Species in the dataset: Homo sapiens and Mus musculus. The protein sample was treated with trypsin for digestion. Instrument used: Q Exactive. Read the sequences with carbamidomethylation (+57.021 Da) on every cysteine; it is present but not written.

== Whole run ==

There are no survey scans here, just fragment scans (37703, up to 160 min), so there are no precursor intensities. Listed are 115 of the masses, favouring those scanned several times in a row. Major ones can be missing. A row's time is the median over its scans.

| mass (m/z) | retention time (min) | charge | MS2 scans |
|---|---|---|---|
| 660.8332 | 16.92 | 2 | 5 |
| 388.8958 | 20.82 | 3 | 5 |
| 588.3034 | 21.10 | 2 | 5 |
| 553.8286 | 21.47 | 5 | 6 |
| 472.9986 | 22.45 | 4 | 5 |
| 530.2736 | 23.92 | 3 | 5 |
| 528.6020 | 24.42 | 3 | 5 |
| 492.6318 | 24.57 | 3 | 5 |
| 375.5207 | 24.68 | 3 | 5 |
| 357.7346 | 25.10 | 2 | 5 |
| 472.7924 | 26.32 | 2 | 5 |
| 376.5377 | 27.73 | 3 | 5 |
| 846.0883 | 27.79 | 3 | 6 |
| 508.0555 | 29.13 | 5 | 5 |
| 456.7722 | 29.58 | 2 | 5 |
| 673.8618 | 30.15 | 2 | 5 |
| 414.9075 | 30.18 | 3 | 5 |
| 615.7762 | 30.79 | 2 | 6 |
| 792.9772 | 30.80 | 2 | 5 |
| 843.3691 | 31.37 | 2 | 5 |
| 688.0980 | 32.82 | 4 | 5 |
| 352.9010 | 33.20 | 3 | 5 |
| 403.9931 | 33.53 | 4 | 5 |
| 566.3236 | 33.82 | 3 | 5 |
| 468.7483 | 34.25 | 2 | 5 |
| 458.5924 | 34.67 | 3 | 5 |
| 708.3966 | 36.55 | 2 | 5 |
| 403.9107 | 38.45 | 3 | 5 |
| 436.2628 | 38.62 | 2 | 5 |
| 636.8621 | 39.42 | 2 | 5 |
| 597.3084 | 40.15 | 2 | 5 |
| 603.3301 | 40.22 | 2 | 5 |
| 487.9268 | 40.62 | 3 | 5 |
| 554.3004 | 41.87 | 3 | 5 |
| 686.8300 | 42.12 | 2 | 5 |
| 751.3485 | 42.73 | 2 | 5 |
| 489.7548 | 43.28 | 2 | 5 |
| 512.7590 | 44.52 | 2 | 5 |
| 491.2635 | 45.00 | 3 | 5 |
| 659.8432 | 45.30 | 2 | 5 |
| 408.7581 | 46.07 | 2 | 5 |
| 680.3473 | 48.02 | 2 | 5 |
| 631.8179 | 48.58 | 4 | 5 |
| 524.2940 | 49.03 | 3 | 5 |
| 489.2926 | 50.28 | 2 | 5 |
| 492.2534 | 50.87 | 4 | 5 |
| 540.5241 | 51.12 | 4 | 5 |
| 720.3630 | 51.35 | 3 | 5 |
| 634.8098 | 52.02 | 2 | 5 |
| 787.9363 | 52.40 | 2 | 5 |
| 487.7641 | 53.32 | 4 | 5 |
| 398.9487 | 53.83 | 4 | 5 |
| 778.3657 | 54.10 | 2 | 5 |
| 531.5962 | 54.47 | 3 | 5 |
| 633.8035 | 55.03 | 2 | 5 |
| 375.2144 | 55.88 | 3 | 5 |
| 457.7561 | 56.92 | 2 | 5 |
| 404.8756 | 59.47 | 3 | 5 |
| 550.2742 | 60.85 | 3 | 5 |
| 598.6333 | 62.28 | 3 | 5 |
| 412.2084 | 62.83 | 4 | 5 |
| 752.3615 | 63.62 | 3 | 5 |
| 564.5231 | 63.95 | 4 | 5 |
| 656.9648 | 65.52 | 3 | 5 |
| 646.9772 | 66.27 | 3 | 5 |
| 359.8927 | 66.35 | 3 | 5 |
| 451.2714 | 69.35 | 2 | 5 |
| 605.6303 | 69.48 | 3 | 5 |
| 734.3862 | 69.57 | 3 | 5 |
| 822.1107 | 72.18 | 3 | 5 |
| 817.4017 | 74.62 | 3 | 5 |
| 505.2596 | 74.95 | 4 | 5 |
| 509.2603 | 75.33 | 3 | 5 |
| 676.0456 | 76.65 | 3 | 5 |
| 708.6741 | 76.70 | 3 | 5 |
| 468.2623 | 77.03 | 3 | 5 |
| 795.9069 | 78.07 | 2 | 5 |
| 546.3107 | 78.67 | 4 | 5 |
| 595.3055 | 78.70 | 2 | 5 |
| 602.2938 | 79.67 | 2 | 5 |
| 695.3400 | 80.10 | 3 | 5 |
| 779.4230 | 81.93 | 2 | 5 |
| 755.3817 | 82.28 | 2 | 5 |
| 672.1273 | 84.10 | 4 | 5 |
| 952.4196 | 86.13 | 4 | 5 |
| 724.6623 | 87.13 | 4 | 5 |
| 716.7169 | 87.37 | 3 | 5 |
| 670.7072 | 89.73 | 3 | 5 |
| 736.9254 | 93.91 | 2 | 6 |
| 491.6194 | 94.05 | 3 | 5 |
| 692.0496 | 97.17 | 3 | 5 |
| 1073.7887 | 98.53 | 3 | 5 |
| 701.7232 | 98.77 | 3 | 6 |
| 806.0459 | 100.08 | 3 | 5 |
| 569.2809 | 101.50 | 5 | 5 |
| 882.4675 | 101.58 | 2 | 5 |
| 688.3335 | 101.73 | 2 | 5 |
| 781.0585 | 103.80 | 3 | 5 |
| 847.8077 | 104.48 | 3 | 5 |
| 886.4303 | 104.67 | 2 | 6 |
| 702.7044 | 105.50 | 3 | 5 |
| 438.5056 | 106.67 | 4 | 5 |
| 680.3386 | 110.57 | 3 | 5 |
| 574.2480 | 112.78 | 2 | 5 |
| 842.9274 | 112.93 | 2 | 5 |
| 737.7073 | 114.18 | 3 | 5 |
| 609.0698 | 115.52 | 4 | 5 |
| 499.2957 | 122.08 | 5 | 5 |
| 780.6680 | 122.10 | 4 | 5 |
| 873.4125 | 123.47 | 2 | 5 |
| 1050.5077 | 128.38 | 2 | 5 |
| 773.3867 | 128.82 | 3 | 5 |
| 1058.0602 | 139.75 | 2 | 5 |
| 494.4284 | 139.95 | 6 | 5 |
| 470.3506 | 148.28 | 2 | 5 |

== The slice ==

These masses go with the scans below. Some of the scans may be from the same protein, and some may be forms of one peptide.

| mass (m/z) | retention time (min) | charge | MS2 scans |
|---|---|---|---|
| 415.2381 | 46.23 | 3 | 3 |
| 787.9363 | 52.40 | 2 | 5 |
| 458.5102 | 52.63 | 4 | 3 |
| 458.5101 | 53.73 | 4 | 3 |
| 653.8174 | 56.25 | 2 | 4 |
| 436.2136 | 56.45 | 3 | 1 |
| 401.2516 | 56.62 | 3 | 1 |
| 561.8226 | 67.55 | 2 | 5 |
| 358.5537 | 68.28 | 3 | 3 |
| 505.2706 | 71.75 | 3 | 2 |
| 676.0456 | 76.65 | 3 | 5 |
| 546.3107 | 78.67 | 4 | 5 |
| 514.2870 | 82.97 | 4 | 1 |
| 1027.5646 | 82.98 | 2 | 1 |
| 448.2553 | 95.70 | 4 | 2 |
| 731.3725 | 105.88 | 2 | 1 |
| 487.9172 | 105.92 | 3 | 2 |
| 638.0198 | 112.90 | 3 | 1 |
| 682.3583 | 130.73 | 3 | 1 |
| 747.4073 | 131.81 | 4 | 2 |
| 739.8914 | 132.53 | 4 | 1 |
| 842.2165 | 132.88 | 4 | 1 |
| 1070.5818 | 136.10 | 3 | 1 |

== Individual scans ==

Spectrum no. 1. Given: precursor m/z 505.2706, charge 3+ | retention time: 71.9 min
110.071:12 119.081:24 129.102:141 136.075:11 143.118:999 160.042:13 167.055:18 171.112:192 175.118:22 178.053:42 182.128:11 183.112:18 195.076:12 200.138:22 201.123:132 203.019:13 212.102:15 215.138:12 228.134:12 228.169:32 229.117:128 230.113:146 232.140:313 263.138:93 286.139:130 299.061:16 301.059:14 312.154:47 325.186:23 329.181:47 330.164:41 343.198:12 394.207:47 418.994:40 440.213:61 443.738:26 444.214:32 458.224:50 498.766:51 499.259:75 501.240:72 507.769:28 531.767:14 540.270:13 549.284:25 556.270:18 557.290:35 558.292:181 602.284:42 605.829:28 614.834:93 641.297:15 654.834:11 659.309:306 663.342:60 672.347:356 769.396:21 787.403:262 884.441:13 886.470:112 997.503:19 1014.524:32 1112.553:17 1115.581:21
Plausible peptides:
1. GIDLTQVKGTGPDGR [high, 99%]
From: Dihydrolipoyllysine-residue acetyltransferase component of pyruvate dehydrogenase complex, mitochondrial (DLAT, P10515)
Ion assignments: 143.118 is a2, 672.347 is y13 2+, 232.140 is y2, 659.309 is y7, 787.403 is y8, 171.112 is b2, 558.292 is y11 2+, 230.113 is internal TQ, 201.123 is internal ID-CO, 286.139 is b3, 229.117 is internal ID, 886.470 is y9, 614.834 is y12 2+, 501.240 is y5, 663.342 is y13-H2O 2+, 498.766 is b10-NH3 2+, 458.224 is internal DLTQ, 394.207 is y8 2+, 312.154 is internal DLT-H2O, 329.181 is internal TQV, 602.284 is y6, 330.164 is internal DLT, 1014.524 is y10, 444.214 is y4, 228.169 is internal VK, 605.829 is y12-H2O 2+, 507.769 is y10 2+, 443.738 is y9 2+, 549.284 is y11-H2O 2+, 325.186 is internal LTQ-H2O, 175.118 is y1, 200.138 is internal QV-CO, 769.396 is y8-H2O, 1115.581 is y11, 997.503 is y10-NH3, 212.102 is internal TQ-H2O, 641.297 is y7-H2O, 228.134 is internal QV, 343.198 is internal LTQ, 215.138 is internal LT

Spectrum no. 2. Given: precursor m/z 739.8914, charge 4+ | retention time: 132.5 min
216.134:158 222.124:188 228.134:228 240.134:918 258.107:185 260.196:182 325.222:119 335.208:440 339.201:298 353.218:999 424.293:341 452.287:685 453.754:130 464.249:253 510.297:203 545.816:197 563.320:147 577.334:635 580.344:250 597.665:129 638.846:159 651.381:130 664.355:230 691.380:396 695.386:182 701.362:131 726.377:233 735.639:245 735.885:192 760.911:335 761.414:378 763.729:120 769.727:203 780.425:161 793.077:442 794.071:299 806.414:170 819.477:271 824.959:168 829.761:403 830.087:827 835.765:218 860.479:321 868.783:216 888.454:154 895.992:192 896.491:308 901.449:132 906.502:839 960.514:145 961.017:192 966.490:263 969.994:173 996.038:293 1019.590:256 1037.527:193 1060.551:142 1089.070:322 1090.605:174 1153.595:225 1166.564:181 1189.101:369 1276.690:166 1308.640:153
Plausible peptides:
1. [Gln->pyro-Glu]-QKIVQAEGEAEAAKMLGEALSKNPGYIK [high, 99%]
From: Prohibitin-2 (PHB2, Q99623)
Ion assignments: 353.218 is b3, 240.134 is b2, 906.502 is y8, 452.287 is b4, 577.334 is y5, 793.077 is y23 3+, 335.208 is b3-H2O, 691.380 is y6, 761.414 is y14 2+ isotope, 1189.101 is y23 2+, 424.293 is a4, 760.911 is y14 2+, 1089.070 is y21 2+, 860.479 is y16 2+, 896.491 is y17 2+ isotope, 794.071 is b23 3+, 996.038 is y19 2+, 819.477 is y7, 966.490 is b9, 1019.590 is y9, 580.344 is b5, 735.639 is parent-NH3 4+, 726.377 is y21 3+, 664.355 is y19 3+, 228.134 is internal VQ, 1153.595 is y22 2+, 835.765 is y24 3+, 868.783 is y25 3+, 510.297 is y9 2+, 545.816 is y10 2+, 1037.527 is b10, 961.017 is y18 2+ isotope, 735.885 is parent-NH3 4+ isotope, 895.992 is y17 2+, 222.124 is b2-H2O, 258.107 is internal AEG, 260.196 is y2, 695.386 is y13 2+, 1166.564 is b11, 824.959 is y15 2+, 1276.690 is y12, 780.425 is b7, 638.846 is y12 2+, 216.134 is internal SK, 1308.640 is b13, 563.320 is b5-NH3, 960.514 is y18 2+, 1060.551 is y20 2+, 453.754 is y8 2+, 651.381 is b6, 597.665 is y17 3+, 325.222 is a3

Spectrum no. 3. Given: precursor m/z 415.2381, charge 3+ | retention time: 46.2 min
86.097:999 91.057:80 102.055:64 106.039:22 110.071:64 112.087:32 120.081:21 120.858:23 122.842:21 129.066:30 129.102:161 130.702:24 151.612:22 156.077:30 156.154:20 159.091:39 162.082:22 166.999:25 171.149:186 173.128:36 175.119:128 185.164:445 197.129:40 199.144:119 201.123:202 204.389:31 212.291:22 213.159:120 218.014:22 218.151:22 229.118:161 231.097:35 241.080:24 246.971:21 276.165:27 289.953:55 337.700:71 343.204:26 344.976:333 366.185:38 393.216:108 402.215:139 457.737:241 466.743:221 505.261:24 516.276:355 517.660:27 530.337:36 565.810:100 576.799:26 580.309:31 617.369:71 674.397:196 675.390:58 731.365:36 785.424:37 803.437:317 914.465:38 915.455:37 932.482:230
Plausible peptides:
1. IVVEEGSKNIR [high, 99%]
From: Pyruvate dehydrogenase protein X component, mitochondrial (PDHX, O00330)
Ion assignments: 86.097 is imm L/I, 185.164 is a2, 516.276 is y9 2+, 803.437 is y7, 457.737 is y8-H2O 2+, 932.482 is y8, 466.743 is y8 2+, 201.123 is internal VE-CO, 674.397 is y6, 171.149 is internal VV-CO, 229.118 is internal VE, 402.215 is y7 2+, 175.119 is y1, 213.159 is b2, 199.144 is internal VV, 393.216 is y7-H2O 2+, 565.810 is y10 2+, 337.700 is y6 2+, 617.369 is y5, 102.055 is imm E, 914.465 is y8-H2O, 915.455 is y8-NH3, 785.424 is y7-H2O, 530.337 is y4, 112.087 is imm R-NH3

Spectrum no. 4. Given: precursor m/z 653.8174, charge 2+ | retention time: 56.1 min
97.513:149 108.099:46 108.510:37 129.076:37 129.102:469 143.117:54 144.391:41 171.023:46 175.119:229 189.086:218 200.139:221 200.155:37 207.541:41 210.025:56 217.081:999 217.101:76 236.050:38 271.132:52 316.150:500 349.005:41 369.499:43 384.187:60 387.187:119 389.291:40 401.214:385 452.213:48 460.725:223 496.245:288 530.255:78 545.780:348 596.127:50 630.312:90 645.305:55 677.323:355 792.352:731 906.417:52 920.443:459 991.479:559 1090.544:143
Plausible peptides:
1. SEVAKDFEPER [high, 99%]
From: Mitochondrial proton/calcium exchanger protein (LETM1, O95202)
Ion assignments: 217.081 is b2, 792.352 is y6, 991.479 is y8, 316.150 is b3, 920.443 is y7, 401.214 is y3, 677.323 is y5, 545.780 is y9 2+, 496.245 is y8 2+, 175.119 is y1, 460.725 is y7 2+, 200.139 is internal AK, 189.086 is a2, 1090.544 is y9, 387.187 is b4, 630.312 is b6, 530.255 is y4, 384.187 is y3-NH3, 645.305 is parent-NH3 2+, 906.417 is b8, 452.213 is y7-NH3 2+

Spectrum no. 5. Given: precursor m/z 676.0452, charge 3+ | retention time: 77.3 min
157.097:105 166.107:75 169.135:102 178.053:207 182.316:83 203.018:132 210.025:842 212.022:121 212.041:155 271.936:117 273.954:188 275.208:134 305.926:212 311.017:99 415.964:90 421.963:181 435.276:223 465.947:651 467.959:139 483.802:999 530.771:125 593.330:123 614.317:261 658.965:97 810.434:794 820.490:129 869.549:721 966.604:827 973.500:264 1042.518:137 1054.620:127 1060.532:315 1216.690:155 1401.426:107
Plausible peptides:
1. KLEEGGPVYSPPAEVVVKK [fairly high, 90%]
From: Mitochondrial proton/calcium exchanger protein (LETM1, O95202)
Ion assignments: 483.802 is y9 2+, 966.604 is y9, 810.434 is b8, 869.549 is y8, 1060.532 is b10, 973.500 is b9, 614.317 is b6, 435.276 is y8 2+, 1216.690 is y11, 1042.518 is b10-H2O, 275.208 is y2, 530.771 is b10 2+, 593.330 is internal PPAEVV

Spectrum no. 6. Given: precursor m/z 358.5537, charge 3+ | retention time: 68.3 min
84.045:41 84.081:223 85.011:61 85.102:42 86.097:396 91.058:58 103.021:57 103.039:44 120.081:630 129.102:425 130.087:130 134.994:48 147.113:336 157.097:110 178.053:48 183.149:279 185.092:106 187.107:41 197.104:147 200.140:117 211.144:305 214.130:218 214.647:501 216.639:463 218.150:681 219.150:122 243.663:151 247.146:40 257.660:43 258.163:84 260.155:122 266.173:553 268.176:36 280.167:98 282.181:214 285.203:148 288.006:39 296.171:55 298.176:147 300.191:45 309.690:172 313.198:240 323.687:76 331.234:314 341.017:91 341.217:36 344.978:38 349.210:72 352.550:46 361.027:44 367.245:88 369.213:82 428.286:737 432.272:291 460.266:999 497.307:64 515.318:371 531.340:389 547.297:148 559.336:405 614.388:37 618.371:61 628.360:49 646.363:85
Plausible peptides:
1. GRVFVSPLAK [high, 99%]
From: Dihydrolipoyllysine-residue acetyltransferase component of pyruvate dehydrogenase complex, mitochondrial (DLAT, P10515)
Ion assignments: 460.266 is b4, 428.286 is y4, 218.150 is y2, 120.081 is imm F, 214.647 is y4 2+, 129.102 is y1-H2O, 559.336 is b5, 86.097 is imm L/I, 531.340 is a5, 515.318 is y5, 147.113 is y1, 331.234 is y3, 211.144 is internal PL, 432.272 is a4, 183.149 is internal PL-CO, 313.198 is b3, 84.081 is imm K-NH3, 214.130 is b2, 282.181 is internal PLA, 285.203 is a3, 298.176 is internal SPL, 197.104 is b2-NH3, 130.087 is y1-NH3, 219.150 is internal VF-CO, 200.140 is y2-H2O, 157.097 is internal SP-CO, 185.092 is internal SP, 280.167 is internal SPL-H2O, 646.363 is b6, 258.163 is y5 2+, 369.213 is internal SPLA, 323.687 is b6 2+, 497.307 is y5-H2O, 618.371 is a6, 296.171 is b3-NH3, 628.360 is b6-H2O, 352.550 is parent-H2O 3+, 187.107 is internal VS, 247.146 is internal VF, 614.388 is y6

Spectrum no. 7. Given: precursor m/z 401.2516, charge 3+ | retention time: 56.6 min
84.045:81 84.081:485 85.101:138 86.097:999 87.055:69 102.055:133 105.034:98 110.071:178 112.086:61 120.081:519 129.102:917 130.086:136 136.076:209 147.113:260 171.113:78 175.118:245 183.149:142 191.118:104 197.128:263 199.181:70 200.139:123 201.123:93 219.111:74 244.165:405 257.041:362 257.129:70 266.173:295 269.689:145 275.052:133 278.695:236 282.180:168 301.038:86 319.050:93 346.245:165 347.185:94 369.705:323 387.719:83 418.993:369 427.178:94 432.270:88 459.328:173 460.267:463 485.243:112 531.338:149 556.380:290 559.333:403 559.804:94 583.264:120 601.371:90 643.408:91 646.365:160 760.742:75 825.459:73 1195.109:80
Compared with scan 6, this peptide measures about 128.09 Da heavier. Recurring here: that scan's b4, b5, b6 and y1. Shifted by that mass, divided by the ion's charge: that scan's y2 to 346.245 (y3 here), y3 to 459.328 (y4 here), y4 to 556.380 (y5 here), y4 2+ to 278.695 (y5 2+ here), y5 to 643.408 (y6 here).
Plausible peptides:
1. GRVFVSPLAKK [high, 98%]
From: Dihydrolipoyllysine-residue acetyltransferase component of pyruvate dehydrogenase complex, mitochondrial (DLAT, P10515)
Ion assignments: 86.097 is imm L/I, 129.102 is y1-H2O, 120.081 is imm F, 84.081 is imm K-NH3, 460.267 is b4, 559.333 is b5, 556.380 is y5, 147.113 is y1, 278.695 is y5 2+, 459.328 is y4, 282.180 is internal PLA, 346.245 is y3, 646.365 is b6, 531.338 is a5, 130.086 is y1-NH3, 643.408 is y6, 601.371 is parent 2+, 432.270 is a4, 112.086 is imm R-NH3

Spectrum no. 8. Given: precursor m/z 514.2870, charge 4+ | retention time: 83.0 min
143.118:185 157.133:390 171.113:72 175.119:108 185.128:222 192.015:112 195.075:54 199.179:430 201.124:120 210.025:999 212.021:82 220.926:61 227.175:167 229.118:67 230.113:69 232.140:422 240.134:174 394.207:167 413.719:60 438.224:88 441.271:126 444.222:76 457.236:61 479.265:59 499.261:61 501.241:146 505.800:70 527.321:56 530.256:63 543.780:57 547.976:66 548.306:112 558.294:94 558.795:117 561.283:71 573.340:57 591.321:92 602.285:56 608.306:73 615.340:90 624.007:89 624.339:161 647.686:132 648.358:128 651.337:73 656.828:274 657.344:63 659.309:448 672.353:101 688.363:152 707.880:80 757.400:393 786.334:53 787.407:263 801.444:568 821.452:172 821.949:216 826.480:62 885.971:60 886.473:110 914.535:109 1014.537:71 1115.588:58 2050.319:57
Relative to scan 1, this peptide measures about 540.33 Da heavier. Shared peaks include scan 1's y7, y8, y8 2+, y9, y10, y11, y11 2+ and y13 2+. Moved by the same mass: that scan's b3 to 826.480 (b8 here).
Plausible peptides:
1. LAVEKGIDLTQVKGTGPDGR [high, 99%]
From: Dihydrolipoyllysine-residue acetyltransferase component of pyruvate dehydrogenase complex, mitochondrial (DLAT, P10515)
Ion assignments: 659.309 is y7, 232.140 is y2, 757.400 is y15 2+, 157.133 is a2, 787.407 is y8, 185.128 is b2, 821.949 is y16 2+ isotope, 821.452 is y16 2+, 394.207 is y8 2+, 624.339 is y18 3+ isotope, 501.241 is y5, 647.686 is y19 3+, 558.795 is y11 2+ isotope, 548.306 is y16 3+ isotope, 886.473 is y9, 175.119 is y1, 672.353 is y13 2+, 558.294 is y11 2+, 624.007 is y18 3+, 444.222 is y4, 1014.537 is y10, 547.976 is y16 3+, 826.480 is b8, 499.261 is y10-NH3 2+, 885.971 is y17 2+, 1115.588 is y11, 602.285 is y6

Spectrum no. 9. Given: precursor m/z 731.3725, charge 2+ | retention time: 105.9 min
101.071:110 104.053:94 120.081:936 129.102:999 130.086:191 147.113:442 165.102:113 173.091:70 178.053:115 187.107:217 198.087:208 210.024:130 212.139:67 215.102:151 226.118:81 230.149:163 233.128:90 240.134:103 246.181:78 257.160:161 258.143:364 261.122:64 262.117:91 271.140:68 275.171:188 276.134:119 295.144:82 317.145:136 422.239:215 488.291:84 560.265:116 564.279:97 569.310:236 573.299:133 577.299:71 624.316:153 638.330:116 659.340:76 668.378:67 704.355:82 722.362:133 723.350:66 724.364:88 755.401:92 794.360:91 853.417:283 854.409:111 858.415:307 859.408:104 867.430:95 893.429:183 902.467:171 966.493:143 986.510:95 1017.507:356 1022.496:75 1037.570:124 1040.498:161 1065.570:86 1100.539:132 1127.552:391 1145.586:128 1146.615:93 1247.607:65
Plausible peptides:
1. GSATKDFSVFFQK [high, 99%]
From: Mitochondrial proton/calcium exchanger protein (LETM1, O95202)
Ion assignments: 129.102 is y1-H2O, 120.081 is imm F, 147.113 is y1, 258.143 is y2-NH3, 1017.507 is y8, 569.310 is y4, 187.107 is internal SV, 422.239 is y3, 198.087 is b3-H2O, 130.086 is y1-NH3, 275.171 is y2, 893.429 is b9, 902.467 is y7, 230.149 is internal TK, 257.160 is y2-H2O, 1040.498 is b10, 317.145 is b4, 573.299 is y9 2+, 722.362 is parent-H2O 2+, 1145.586 is y9, 276.134 is internal FQ, 560.265 is b6, 101.071 is imm Q, 755.401 is y6, 794.360 is b8, 295.144 is internal FF, 659.340 is y11 2+, 1022.496 is b10-H2O, 173.091 is internal AT, 212.139 is internal TK-H2O, 668.378 is y5
Probable second peptide in the scan: RMLPPEELVPYYTDAKNR, 3+, precursor 731.38. Ions: 488.291 is y4, 853.417 is b7, 867.430 is y7, 1065.570 is b9

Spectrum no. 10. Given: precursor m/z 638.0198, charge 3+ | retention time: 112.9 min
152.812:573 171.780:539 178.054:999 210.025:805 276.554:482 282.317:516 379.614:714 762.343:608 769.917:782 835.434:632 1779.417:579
Plausible peptides:
1. KLMELIKYM[Oxidation]LQDTLR isolated at M+1 [very low, 25%]
2. other [medium, 75%]
From: Dynein axonemal heavy chain 1 (Dnah1, E9Q8T7, Mus musculus), if the peptide is right
Ion assignments: 769.917 is y12 2+, 835.434 is y13 2+

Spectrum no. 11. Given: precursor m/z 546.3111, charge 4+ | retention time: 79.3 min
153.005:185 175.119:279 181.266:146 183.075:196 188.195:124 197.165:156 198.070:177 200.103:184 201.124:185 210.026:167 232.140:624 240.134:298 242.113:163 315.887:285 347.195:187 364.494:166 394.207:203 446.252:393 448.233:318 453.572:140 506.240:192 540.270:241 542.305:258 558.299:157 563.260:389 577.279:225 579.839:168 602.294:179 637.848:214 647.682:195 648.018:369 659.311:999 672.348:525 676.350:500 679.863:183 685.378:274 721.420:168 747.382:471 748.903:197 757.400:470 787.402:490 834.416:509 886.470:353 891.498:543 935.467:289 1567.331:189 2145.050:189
Compared with scan 8, this peptide measures about 128.10 Da heavier. The peaks in common include that scan's y7, y8, y8 2+, y9, y11 2+, y13 2+, y15 2+ and y19 3+.
Plausible peptides:
1. KLAVEKGIDLTQVKGTGPDGR [high, 99%]
From: Dihydrolipoyllysine-residue acetyltransferase component of pyruvate dehydrogenase complex, mitochondrial (DLAT, P10515)
Ion assignments: 659.311 is y7, 232.140 is y2, 672.348 is y13 2+, 787.402 is y8, 757.400 is y15 2+, 648.018 is y19 3+ isotope, 886.470 is y9, 175.119 is y1, 685.378 is y20 3+, 394.207 is y8 2+, 647.682 is y19 3+, 602.294 is y6, 558.299 is y11 2+

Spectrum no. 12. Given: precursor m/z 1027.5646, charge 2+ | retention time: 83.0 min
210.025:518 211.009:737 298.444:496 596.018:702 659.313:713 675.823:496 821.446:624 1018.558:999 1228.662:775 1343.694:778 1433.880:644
Plausible peptides:
1. LAVEKGIDLTQVKGTGPDGR [low, 60%]
2. other [low, 40%]
From: Dihydrolipoyllysine-residue acetyltransferase component of pyruvate dehydrogenase complex, mitochondrial (DLAT, P10515), if the peptide is right
Ion assignments: 1018.558 is parent-H2O 2+, 1343.694 is y13, 1228.662 is y12, 659.313 is y7, 821.446 is y16 2+

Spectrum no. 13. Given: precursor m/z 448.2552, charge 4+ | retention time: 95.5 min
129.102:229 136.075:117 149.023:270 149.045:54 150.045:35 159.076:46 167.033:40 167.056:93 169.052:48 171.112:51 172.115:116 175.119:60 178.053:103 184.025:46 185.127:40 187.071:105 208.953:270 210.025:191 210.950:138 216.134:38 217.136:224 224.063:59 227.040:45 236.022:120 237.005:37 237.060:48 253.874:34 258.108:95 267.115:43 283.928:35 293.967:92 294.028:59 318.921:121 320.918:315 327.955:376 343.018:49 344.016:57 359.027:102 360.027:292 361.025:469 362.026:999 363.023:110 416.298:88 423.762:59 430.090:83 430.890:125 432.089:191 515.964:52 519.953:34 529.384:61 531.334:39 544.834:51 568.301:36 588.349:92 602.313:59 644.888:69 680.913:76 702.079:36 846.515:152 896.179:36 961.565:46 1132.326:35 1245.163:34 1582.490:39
Plausible peptides:
1. MLGEALSKNPGYIKLR [fairly high, 90%]
From: Prohibitin-2 (PHB2, Q99623)
Ion assignments: 217.136 is a2, 846.515 is y7, 136.075 is imm Y, 588.349 is y10 2+, 416.298 is y3, 644.888 is y11 2+, 529.384 is y4, 175.119 is y1, 423.762 is y7 2+, 515.964 is y14 3+, 544.834 is y9 2+

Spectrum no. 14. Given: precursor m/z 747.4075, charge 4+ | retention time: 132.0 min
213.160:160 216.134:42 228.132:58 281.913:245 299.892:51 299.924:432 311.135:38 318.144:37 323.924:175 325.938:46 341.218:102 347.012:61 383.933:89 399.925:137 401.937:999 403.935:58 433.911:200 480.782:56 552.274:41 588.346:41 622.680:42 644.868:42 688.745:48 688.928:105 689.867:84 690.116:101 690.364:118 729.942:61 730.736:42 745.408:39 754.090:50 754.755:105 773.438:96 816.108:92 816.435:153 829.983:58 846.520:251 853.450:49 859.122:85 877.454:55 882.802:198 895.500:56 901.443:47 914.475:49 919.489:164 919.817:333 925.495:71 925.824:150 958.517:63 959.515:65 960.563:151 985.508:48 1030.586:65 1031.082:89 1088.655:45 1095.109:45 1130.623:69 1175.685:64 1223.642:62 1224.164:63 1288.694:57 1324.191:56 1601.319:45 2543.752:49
Plausible peptides:
1. IVQAEGEAEAAKMLGEALSKNPGYIKLR [high, 99%]
From: Prohibitin-2 (PHB2, Q99623)
Ion assignments: 846.520 is y7, 882.802 is y25 3+, 213.160 is b2, 816.435 is y23 3+ isotope, 960.563 is y8, 925.824 is y26 3+ isotope, 341.218 is b3, 773.438 is y14 2+, 816.108 is y23 3+, 1031.082 is y19 2+ isotope, 859.122 is y24 3+, 925.495 is y26 3+, 1130.623 is y21 2+, 1030.586 is y19 2+, 1175.685 is y10, 958.517 is y27 3+, 1223.642 is y23 2+, 829.983 is y15 2+, 480.782 is y8 2+, 895.500 is y16 2+, 754.090 is y21 3+, 1088.655 is y9, 1095.109 is y20 2+, 588.346 is y10 2+, 318.144 is internal PGY

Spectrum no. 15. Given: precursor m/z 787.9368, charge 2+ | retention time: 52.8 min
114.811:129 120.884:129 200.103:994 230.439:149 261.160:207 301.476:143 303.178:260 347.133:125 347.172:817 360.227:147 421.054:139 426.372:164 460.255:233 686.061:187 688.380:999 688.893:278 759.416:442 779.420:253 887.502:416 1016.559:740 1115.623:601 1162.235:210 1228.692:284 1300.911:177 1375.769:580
Plausible peptides:
1. AQFLVEKAKQEQR [high, 99%]
From: Prohibitin-2 (PHB2, Q99623)
Ion assignments: 688.380 is b6, 200.103 is b2, 347.172 is b3, 1016.559 is y8, 1115.623 is y9, 1375.769 is y11, 759.416 is y6, 887.502 is b8, 1228.692 is y10, 303.178 is y2, 779.420 is parent-NH3 2+, 460.255 is b4, 261.160 is internal FL, 360.227 is internal FLV

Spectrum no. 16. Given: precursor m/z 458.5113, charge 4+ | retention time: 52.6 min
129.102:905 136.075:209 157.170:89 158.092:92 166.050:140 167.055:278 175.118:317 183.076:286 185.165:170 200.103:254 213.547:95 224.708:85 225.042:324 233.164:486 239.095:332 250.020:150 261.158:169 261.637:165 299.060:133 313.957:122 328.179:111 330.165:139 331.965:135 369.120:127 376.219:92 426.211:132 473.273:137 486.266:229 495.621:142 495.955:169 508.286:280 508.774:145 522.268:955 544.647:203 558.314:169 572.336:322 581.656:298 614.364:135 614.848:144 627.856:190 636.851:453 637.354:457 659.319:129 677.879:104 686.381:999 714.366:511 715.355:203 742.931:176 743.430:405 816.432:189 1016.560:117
Plausible peptides:
1. AQFLVEKAKQEQRQK [high, 99%]
From: Prohibitin-2 (PHB2, Q99623)
Ion assignments: 129.102 is y1-H2O, 637.354 is b11 2+ isotope, 636.851 is b11 2+, 572.336 is b10 2+, 183.076 is b2-NH3, 508.286 is y8 2+, 200.103 is b2, 544.647 is y13 3+, 816.432 is y6, 742.931 is y12 2+, 495.955 is y12 3+ isotope, 495.621 is y12 3+, 677.879 is y11-NH3 2+

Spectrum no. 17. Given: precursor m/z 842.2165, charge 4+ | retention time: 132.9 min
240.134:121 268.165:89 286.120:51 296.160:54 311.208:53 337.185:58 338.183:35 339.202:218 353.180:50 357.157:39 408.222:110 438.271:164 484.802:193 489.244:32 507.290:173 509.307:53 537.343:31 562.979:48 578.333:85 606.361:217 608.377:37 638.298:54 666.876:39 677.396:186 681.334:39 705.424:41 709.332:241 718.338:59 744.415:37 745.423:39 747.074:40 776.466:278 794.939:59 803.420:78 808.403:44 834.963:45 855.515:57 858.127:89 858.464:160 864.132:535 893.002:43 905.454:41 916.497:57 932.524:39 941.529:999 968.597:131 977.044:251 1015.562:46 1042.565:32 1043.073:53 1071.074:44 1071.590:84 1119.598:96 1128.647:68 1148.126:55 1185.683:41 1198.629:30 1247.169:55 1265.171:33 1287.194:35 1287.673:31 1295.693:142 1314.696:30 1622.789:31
Plausible peptides:
1. VAPAPAAVVPPTGPGMAPVPTGVFTDIPISNIRR [high, 99%]
From: Dihydrolipoyllysine-residue acetyltransferase component of pyruvate dehydrogenase complex, mitochondrial (DLAT, P10515)
Ion assignments: 941.529 is y17 2+, 864.132 is y25 3+, 776.466 is b9, 977.044 is y18 2+, 339.202 is b4, 484.802 is y8 2+, 677.396 is b8, 507.290 is b6, 438.271 is internal PAAVV, 1295.693 is y25 2+, 968.597 is y8, 240.134 is internal APA, 408.222 is internal PAPAA, 1119.598 is y21 2+, 268.165 is b3, 578.333 is b7, 1128.647 is b13, 794.939 is y14 2+, 337.185 is internal APAP, 855.515 is y7, 1247.169 is y24 2+, 1148.126 is y22 2+, 296.160 is internal PPT, 311.208 is a4, 1043.073 is y19 2+ isotope, 286.120 is internal PGM, 353.180 is internal PPTG, 834.963 is y15-NH3 2+, 1071.074 is y20 2+, 893.002 is y16 2+, 932.524 is y17-H2O 2+, 357.157 is internal PGMA, 744.415 is y13 2+, 1287.194 is y25-NH3 2+, 1042.565 is y19 2+, 1198.629 is y23 2+, 1314.696 is y11-NH3

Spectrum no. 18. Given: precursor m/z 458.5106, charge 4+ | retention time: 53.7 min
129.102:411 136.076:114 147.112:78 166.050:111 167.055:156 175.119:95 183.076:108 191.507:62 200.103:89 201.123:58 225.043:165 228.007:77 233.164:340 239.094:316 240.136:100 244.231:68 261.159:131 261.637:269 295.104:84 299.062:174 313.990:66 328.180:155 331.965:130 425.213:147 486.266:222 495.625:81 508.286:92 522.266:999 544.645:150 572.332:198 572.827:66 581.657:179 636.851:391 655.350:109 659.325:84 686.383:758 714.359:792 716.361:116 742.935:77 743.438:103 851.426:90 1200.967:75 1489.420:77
The same precursor as scan 16. Shared peaks include scan 16's b2, b10 2+, b11 2+, y8 2+, y12 2+, y12 3+ and y13 3+.
Plausible peptides:
1. AQFLVEKAKQEQRQK [high, 99%]
From: Prohibitin-2 (PHB2, Q99623)
Ion assignments: 686.383 is y11 2+, 129.102 is y1-H2O, 636.851 is b11 2+, 572.332 is b10 2+, 544.645 is y13 3+, 183.076 is b2-NH3, 743.438 is y12 2+ isotope, 508.286 is y8 2+, 200.103 is b2, 495.625 is y12 3+, 147.112 is y1, 742.935 is y12 2+
Probable second peptide in the scan: RIESPMHPYSR, 3+, precursor 458.23. Ions: 175.119 is y1, 425.213 is y3, 486.266 is b4, 522.266 is y4, 659.325 is y5, 714.359 is b6

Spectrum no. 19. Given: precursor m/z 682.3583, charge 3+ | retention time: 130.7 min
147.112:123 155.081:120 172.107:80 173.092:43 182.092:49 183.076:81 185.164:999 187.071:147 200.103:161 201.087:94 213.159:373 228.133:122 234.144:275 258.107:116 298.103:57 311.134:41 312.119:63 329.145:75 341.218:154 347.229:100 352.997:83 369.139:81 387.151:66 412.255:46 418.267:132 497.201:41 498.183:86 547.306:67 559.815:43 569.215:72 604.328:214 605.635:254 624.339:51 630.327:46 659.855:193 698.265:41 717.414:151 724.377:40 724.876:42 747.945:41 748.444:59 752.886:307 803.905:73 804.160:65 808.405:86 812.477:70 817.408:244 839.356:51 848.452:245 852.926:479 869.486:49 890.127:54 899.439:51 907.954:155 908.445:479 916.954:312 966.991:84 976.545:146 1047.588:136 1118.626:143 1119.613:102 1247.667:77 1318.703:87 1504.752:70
Relative to scan 14, the neutral mass is about 941.55 Da lighter. Shared peaks include scan 14's b2 and b3. Moved by the same mass, divided by the ion's charge: scan 14's y9 to 147.112 (y1 here), y10 to 234.144 (y2 here), y19 2+ to 559.815 (y11 2+ here), y20 2+ to 624.339 (y12 2+ here), y21 2+ to 659.855 (y13 2+ here).
Plausible peptides:
1. IVQAEGEAEAAKMLGEALSK [high, 99%]
From: Prohibitin-2 (PHB2, Q99623)
Ion assignments: 185.164 is a2, 852.926 is y17 2+, 908.445 is y18-NH3 2+, 213.159 is b2, 916.954 is y18 2+, 752.886 is y15 2+, 234.144 is y2, 848.452 is y8, 817.408 is y16 2+, 604.328 is y6, 659.855 is y13 2+, 200.103 is internal QA, 907.954 is y18-H2O 2+, 341.218 is b3, 717.414 is y7, 187.071 is internal EG, 976.545 is y9, 1118.626 is y11, 1047.588 is y10, 418.267 is y4, 147.112 is y1, 228.133 is internal VQ, 258.107 is internal AEG, 347.229 is y3, 201.087 is internal AE, 1318.703 is y13, 808.405 is y16-H2O 2+, 183.076 is internal AE-H2O, 172.107 is internal QA-CO, 1247.667 is y12, 329.145 is internal QAE, 1504.752 is y15, 547.306 is y5, 387.151 is internal AEGE, 624.339 is y12 2+, 412.255 is b4, 559.815 is y11 2+, 173.092 is internal AE-CO, 724.876 is y14 2+ isotope, 311.134 is internal QAE-H2O, 724.377 is y14 2+

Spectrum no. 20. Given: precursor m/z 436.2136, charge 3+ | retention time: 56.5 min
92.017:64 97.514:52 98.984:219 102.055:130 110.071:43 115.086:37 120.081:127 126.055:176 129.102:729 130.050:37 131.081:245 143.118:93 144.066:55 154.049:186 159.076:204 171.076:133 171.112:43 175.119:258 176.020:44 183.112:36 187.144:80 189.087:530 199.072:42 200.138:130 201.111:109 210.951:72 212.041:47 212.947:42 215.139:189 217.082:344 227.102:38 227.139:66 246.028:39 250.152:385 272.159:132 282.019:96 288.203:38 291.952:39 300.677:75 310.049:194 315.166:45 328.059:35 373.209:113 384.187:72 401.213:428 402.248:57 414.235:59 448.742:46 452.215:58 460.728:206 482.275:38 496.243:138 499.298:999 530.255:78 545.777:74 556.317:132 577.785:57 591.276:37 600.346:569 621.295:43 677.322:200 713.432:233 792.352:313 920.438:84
Same neutral mass as scan 4, at another charge and at about the same time. The peaks in common include that scan's y3, y4, y5, y6, y7, y7 2+, y8 2+ and y9 2+.
Plausible peptides:
1. SEVAKDFEPER [high, 99%]
From: Mitochondrial proton/calcium exchanger protein (LETM1, O95202)
Ion assignments: 189.087 is a2, 401.213 is y3, 217.082 is b2, 792.352 is y6, 175.119 is y1, 460.728 is y7 2+, 677.322 is y5, 496.243 is y8 2+, 102.055 is imm E, 120.081 is imm F, 201.111 is y3 2+, 920.438 is y7, 530.255 is y4, 545.777 is y9 2+, 384.187 is y3-NH3, 414.235 is internal VAKD, 452.215 is y7-NH3 2+, 315.166 is internal AKD, 199.072 is b2-H2O
Probable second peptide in the scan: SAITPGGLR, 2+, precursor 436.25. Ions: 159.076 is b2, 272.159 is b3, 288.203 is y2, 373.209 is b4, 402.248 is y4, 499.298 is y5, 600.346 is y6, 713.432 is y7

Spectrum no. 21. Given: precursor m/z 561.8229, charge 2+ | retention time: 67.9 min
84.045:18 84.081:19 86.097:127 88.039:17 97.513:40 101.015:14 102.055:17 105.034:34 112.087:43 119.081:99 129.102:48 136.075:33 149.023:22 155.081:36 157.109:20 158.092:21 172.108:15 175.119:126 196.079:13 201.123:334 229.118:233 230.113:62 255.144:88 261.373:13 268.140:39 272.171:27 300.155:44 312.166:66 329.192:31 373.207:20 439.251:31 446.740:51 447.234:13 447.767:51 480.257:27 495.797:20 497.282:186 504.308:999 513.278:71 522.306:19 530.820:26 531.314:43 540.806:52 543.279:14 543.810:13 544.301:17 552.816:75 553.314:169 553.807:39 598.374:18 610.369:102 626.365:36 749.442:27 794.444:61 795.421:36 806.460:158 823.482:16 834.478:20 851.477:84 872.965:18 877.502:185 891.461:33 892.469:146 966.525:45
Plausible peptides:
1. DLAGRLPAGPR [high, 99%]
From: Prohibitin-2 (PHB2, Q99623)
Ion assignments: 504.308 is y10 2+, 201.123 is a2, 229.118 is b2, 497.282 is y5, 877.502 is y9-NH3, 553.314 is parent-NH3 2+, 806.460 is y8-NH3, 86.097 is imm L/I, 175.119 is y1, 610.369 is y6, 255.144 is y2-NH3, 851.477 is b9, 552.816 is parent-H2O 2+, 513.278 is b5, 312.166 is y3-NH3, 794.444 is b8, 447.767 is y9 2+, 300.155 is b3, 112.087 is imm R-NH3, 155.081 is internal GP, 626.365 is b6, 439.251 is y9-NH3 2+, 329.192 is y3, 480.257 is y5-NH3, 749.442 is y7-NH3, 272.171 is y2, 158.092 is y1-NH3, 157.109 is y1-H2O, 495.797 is y10-NH3 2+, 88.039 is a1, 823.482 is y8

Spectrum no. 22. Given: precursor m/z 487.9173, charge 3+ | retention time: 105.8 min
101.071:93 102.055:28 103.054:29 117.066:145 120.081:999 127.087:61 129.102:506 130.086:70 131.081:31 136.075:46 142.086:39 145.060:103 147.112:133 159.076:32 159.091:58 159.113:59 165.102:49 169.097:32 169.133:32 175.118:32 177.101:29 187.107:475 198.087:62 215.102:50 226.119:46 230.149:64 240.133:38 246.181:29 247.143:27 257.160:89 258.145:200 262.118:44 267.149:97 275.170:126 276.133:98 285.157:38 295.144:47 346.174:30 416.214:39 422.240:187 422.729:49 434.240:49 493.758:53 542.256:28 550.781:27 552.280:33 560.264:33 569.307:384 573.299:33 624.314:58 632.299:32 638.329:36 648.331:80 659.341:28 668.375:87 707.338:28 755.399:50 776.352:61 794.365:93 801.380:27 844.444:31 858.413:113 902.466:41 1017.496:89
The same neutral mass as scan 9, in a different charge state and at about the same time. Recurring here: scan 9's y3, y4, y5, y6, y7, y8, y9 2+ and y11 2+.
Plausible peptides:
1. GSATKDFSVFFQK [high, 99%]
From: Mitochondrial proton/calcium exchanger protein (LETM1, O95202)
Ion assignments: 120.081 is imm F, 129.102 is y1-H2O, 187.107 is internal SV, 569.307 is y4, 258.145 is y2-NH3, 422.240 is y3, 117.066 is a2, 147.112 is y1, 275.170 is y2, 145.060 is b2, 276.133 is internal FQ, 267.149 is internal FF-CO, 101.071 is imm Q, 794.365 is b8, 257.160 is y2-H2O, 1017.496 is y8, 668.375 is y5, 130.086 is y1-NH3, 230.149 is internal TK, 198.087 is b3-H2O, 776.352 is b8-H2O, 159.113 is internal SV-CO, 755.399 is y6, 295.144 is internal FF, 902.466 is y7, 416.214 is internal ATKD, 285.157 is y4 2+, 552.280 is y4-NH3, 560.264 is b6, 573.299 is y9 2+, 159.076 is internal SA, 169.097 is internal SV-H2O, 131.081 is internal SA-CO, 659.341 is y11 2+, 542.256 is b6-H2O, 707.338 is b7, 247.143 is internal VF

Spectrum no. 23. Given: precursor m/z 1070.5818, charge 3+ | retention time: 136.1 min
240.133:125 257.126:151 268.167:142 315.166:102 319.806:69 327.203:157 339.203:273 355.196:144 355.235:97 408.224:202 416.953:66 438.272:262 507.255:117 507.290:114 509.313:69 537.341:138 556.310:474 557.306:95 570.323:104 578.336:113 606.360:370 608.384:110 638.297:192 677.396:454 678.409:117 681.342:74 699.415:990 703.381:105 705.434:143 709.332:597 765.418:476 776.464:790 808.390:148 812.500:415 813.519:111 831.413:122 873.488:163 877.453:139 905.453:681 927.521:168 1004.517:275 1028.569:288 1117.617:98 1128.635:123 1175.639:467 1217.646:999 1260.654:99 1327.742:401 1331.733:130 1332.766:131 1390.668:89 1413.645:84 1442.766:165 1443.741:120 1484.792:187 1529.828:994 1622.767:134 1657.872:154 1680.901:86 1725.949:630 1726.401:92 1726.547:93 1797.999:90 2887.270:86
Against scan 17, the neutral mass is about 156.11 Da lighter. Recurring here: that scan's b3, b4, b6, b7, b8, b9 and b13. Shifted by that mass, divided by the ion's charge: scan 17's y7 to 699.415 (y6 here), y8 to 812.500 (y7 here), y25 2+ to 1217.646 (y24 2+ here).
Plausible peptides:
1. VAPAPAAVVPPTGPGMAPVPTGVFTDIPISNIR [fairly high, 90%]
From: Dihydrolipoyllysine-residue acetyltransferase component of pyruvate dehydrogenase complex, mitochondrial (DLAT, P10515)
Ion assignments: 1217.646 is y24 2+, 1529.828 is y14, 699.415 is y6, 776.464 is b9, 1725.949 is y16, 765.418 is y14 2+, 1175.639 is y10, 677.396 is b8, 812.500 is y7, 1028.569 is y9, 339.203 is b4, 438.272 is internal PAAVV, 408.224 is internal PAPAA, 1484.792 is b17, 927.521 is y8, 355.196 is internal VPTG, 268.167 is b3, 1331.733 is y12, 240.133 is internal APA, 1128.635 is b13, 507.255 is internal PPTGPG, 507.290 is b6, 578.336 is b7, 315.166 is internal ISN, 1680.901 is b19

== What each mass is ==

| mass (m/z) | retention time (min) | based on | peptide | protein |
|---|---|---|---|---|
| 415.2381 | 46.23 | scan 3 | IVVEEGSKNIR | PDHX |
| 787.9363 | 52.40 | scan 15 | AQFLVEKAKQEQR | PHB2 |
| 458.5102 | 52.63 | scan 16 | AQFLVEKAKQEQRQK | PHB2 |
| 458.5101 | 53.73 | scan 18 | AQFLVEKAKQEQRQK | PHB2 |
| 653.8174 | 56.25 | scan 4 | SEVAKDFEPER | LETM1 |
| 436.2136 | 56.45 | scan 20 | SEVAKDFEPER | LETM1 |
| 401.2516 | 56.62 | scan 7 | GRVFVSPLAKK | DLAT |
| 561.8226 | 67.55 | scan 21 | DLAGRLPAGPR | PHB2 |
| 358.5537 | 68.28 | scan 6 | GRVFVSPLAK | DLAT |
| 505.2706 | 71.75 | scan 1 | GIDLTQVKGTGPDGR | DLAT |
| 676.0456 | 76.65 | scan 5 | KLEEGGPVYSPPAEVVVKK | LETM1 |
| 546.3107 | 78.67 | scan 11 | KLAVEKGIDLTQVKGTGPDGR | DLAT |
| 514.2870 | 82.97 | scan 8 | LAVEKGIDLTQVKGTGPDGR | DLAT |
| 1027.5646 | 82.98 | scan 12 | LAVEKGIDLTQVKGTGPDGR (uncertain) | DLAT, if the peptide is right |
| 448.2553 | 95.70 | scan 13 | MLGEALSKNPGYIKLR | PHB2 |
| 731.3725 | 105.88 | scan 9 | GSATKDFSVFFQK | LETM1 |
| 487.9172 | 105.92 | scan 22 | GSATKDFSVFFQK | LETM1 |
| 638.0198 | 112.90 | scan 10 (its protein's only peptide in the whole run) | KLMELIKYM[Oxidation]LQDTLR isolated at M+1 (only a guess) | Dnah1, if the peptide is right (rests on one peptide) |
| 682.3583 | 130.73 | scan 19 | IVQAEGEAEAAKMLGEALSK | PHB2 |
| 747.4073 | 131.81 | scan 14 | IVQAEGEAEAAKMLGEALSKNPGYIKLR | PHB2 |
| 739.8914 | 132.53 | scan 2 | [Gln->pyro-Glu]-QKIVQAEGEAEAAKMLGEALSKNPGYIK | PHB2 |
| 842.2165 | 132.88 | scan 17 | VAPAPAAVVPPTGPGMAPVPTGVFTDIPISNIRR | DLAT |
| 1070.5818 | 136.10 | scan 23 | VAPAPAAVVPPTGPGMAPVPTGVFTDIPISNIR | DLAT |

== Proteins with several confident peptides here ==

- Scans 1, 6, 7, 8, 11, 17 and 23: 7 peptides of Dihydrolipoyllysine-residue acetyltransferase component of pyruvate dehydrogenase complex, mitochondrial (DLAT, P10515). These scans cover residues 353-383 and 397-430 of its 647 residues. Scan 12 may belong here too.
- Scans 2, 13, 14, 15, 16, 18, 19 and 21: 7 peptides of Prohibitin-2 (PHB2, Q99623). These scans cover residues 7-17 and 210-252 of its 299 residues.
- Scans 4, 5, 9, 20 and 22: 3 peptides of Mitochondrial proton/calcium exchanger protein (LETM1, O95202). These scans cover residues 133-151, 280-292 and 489-499 of its 739 residues.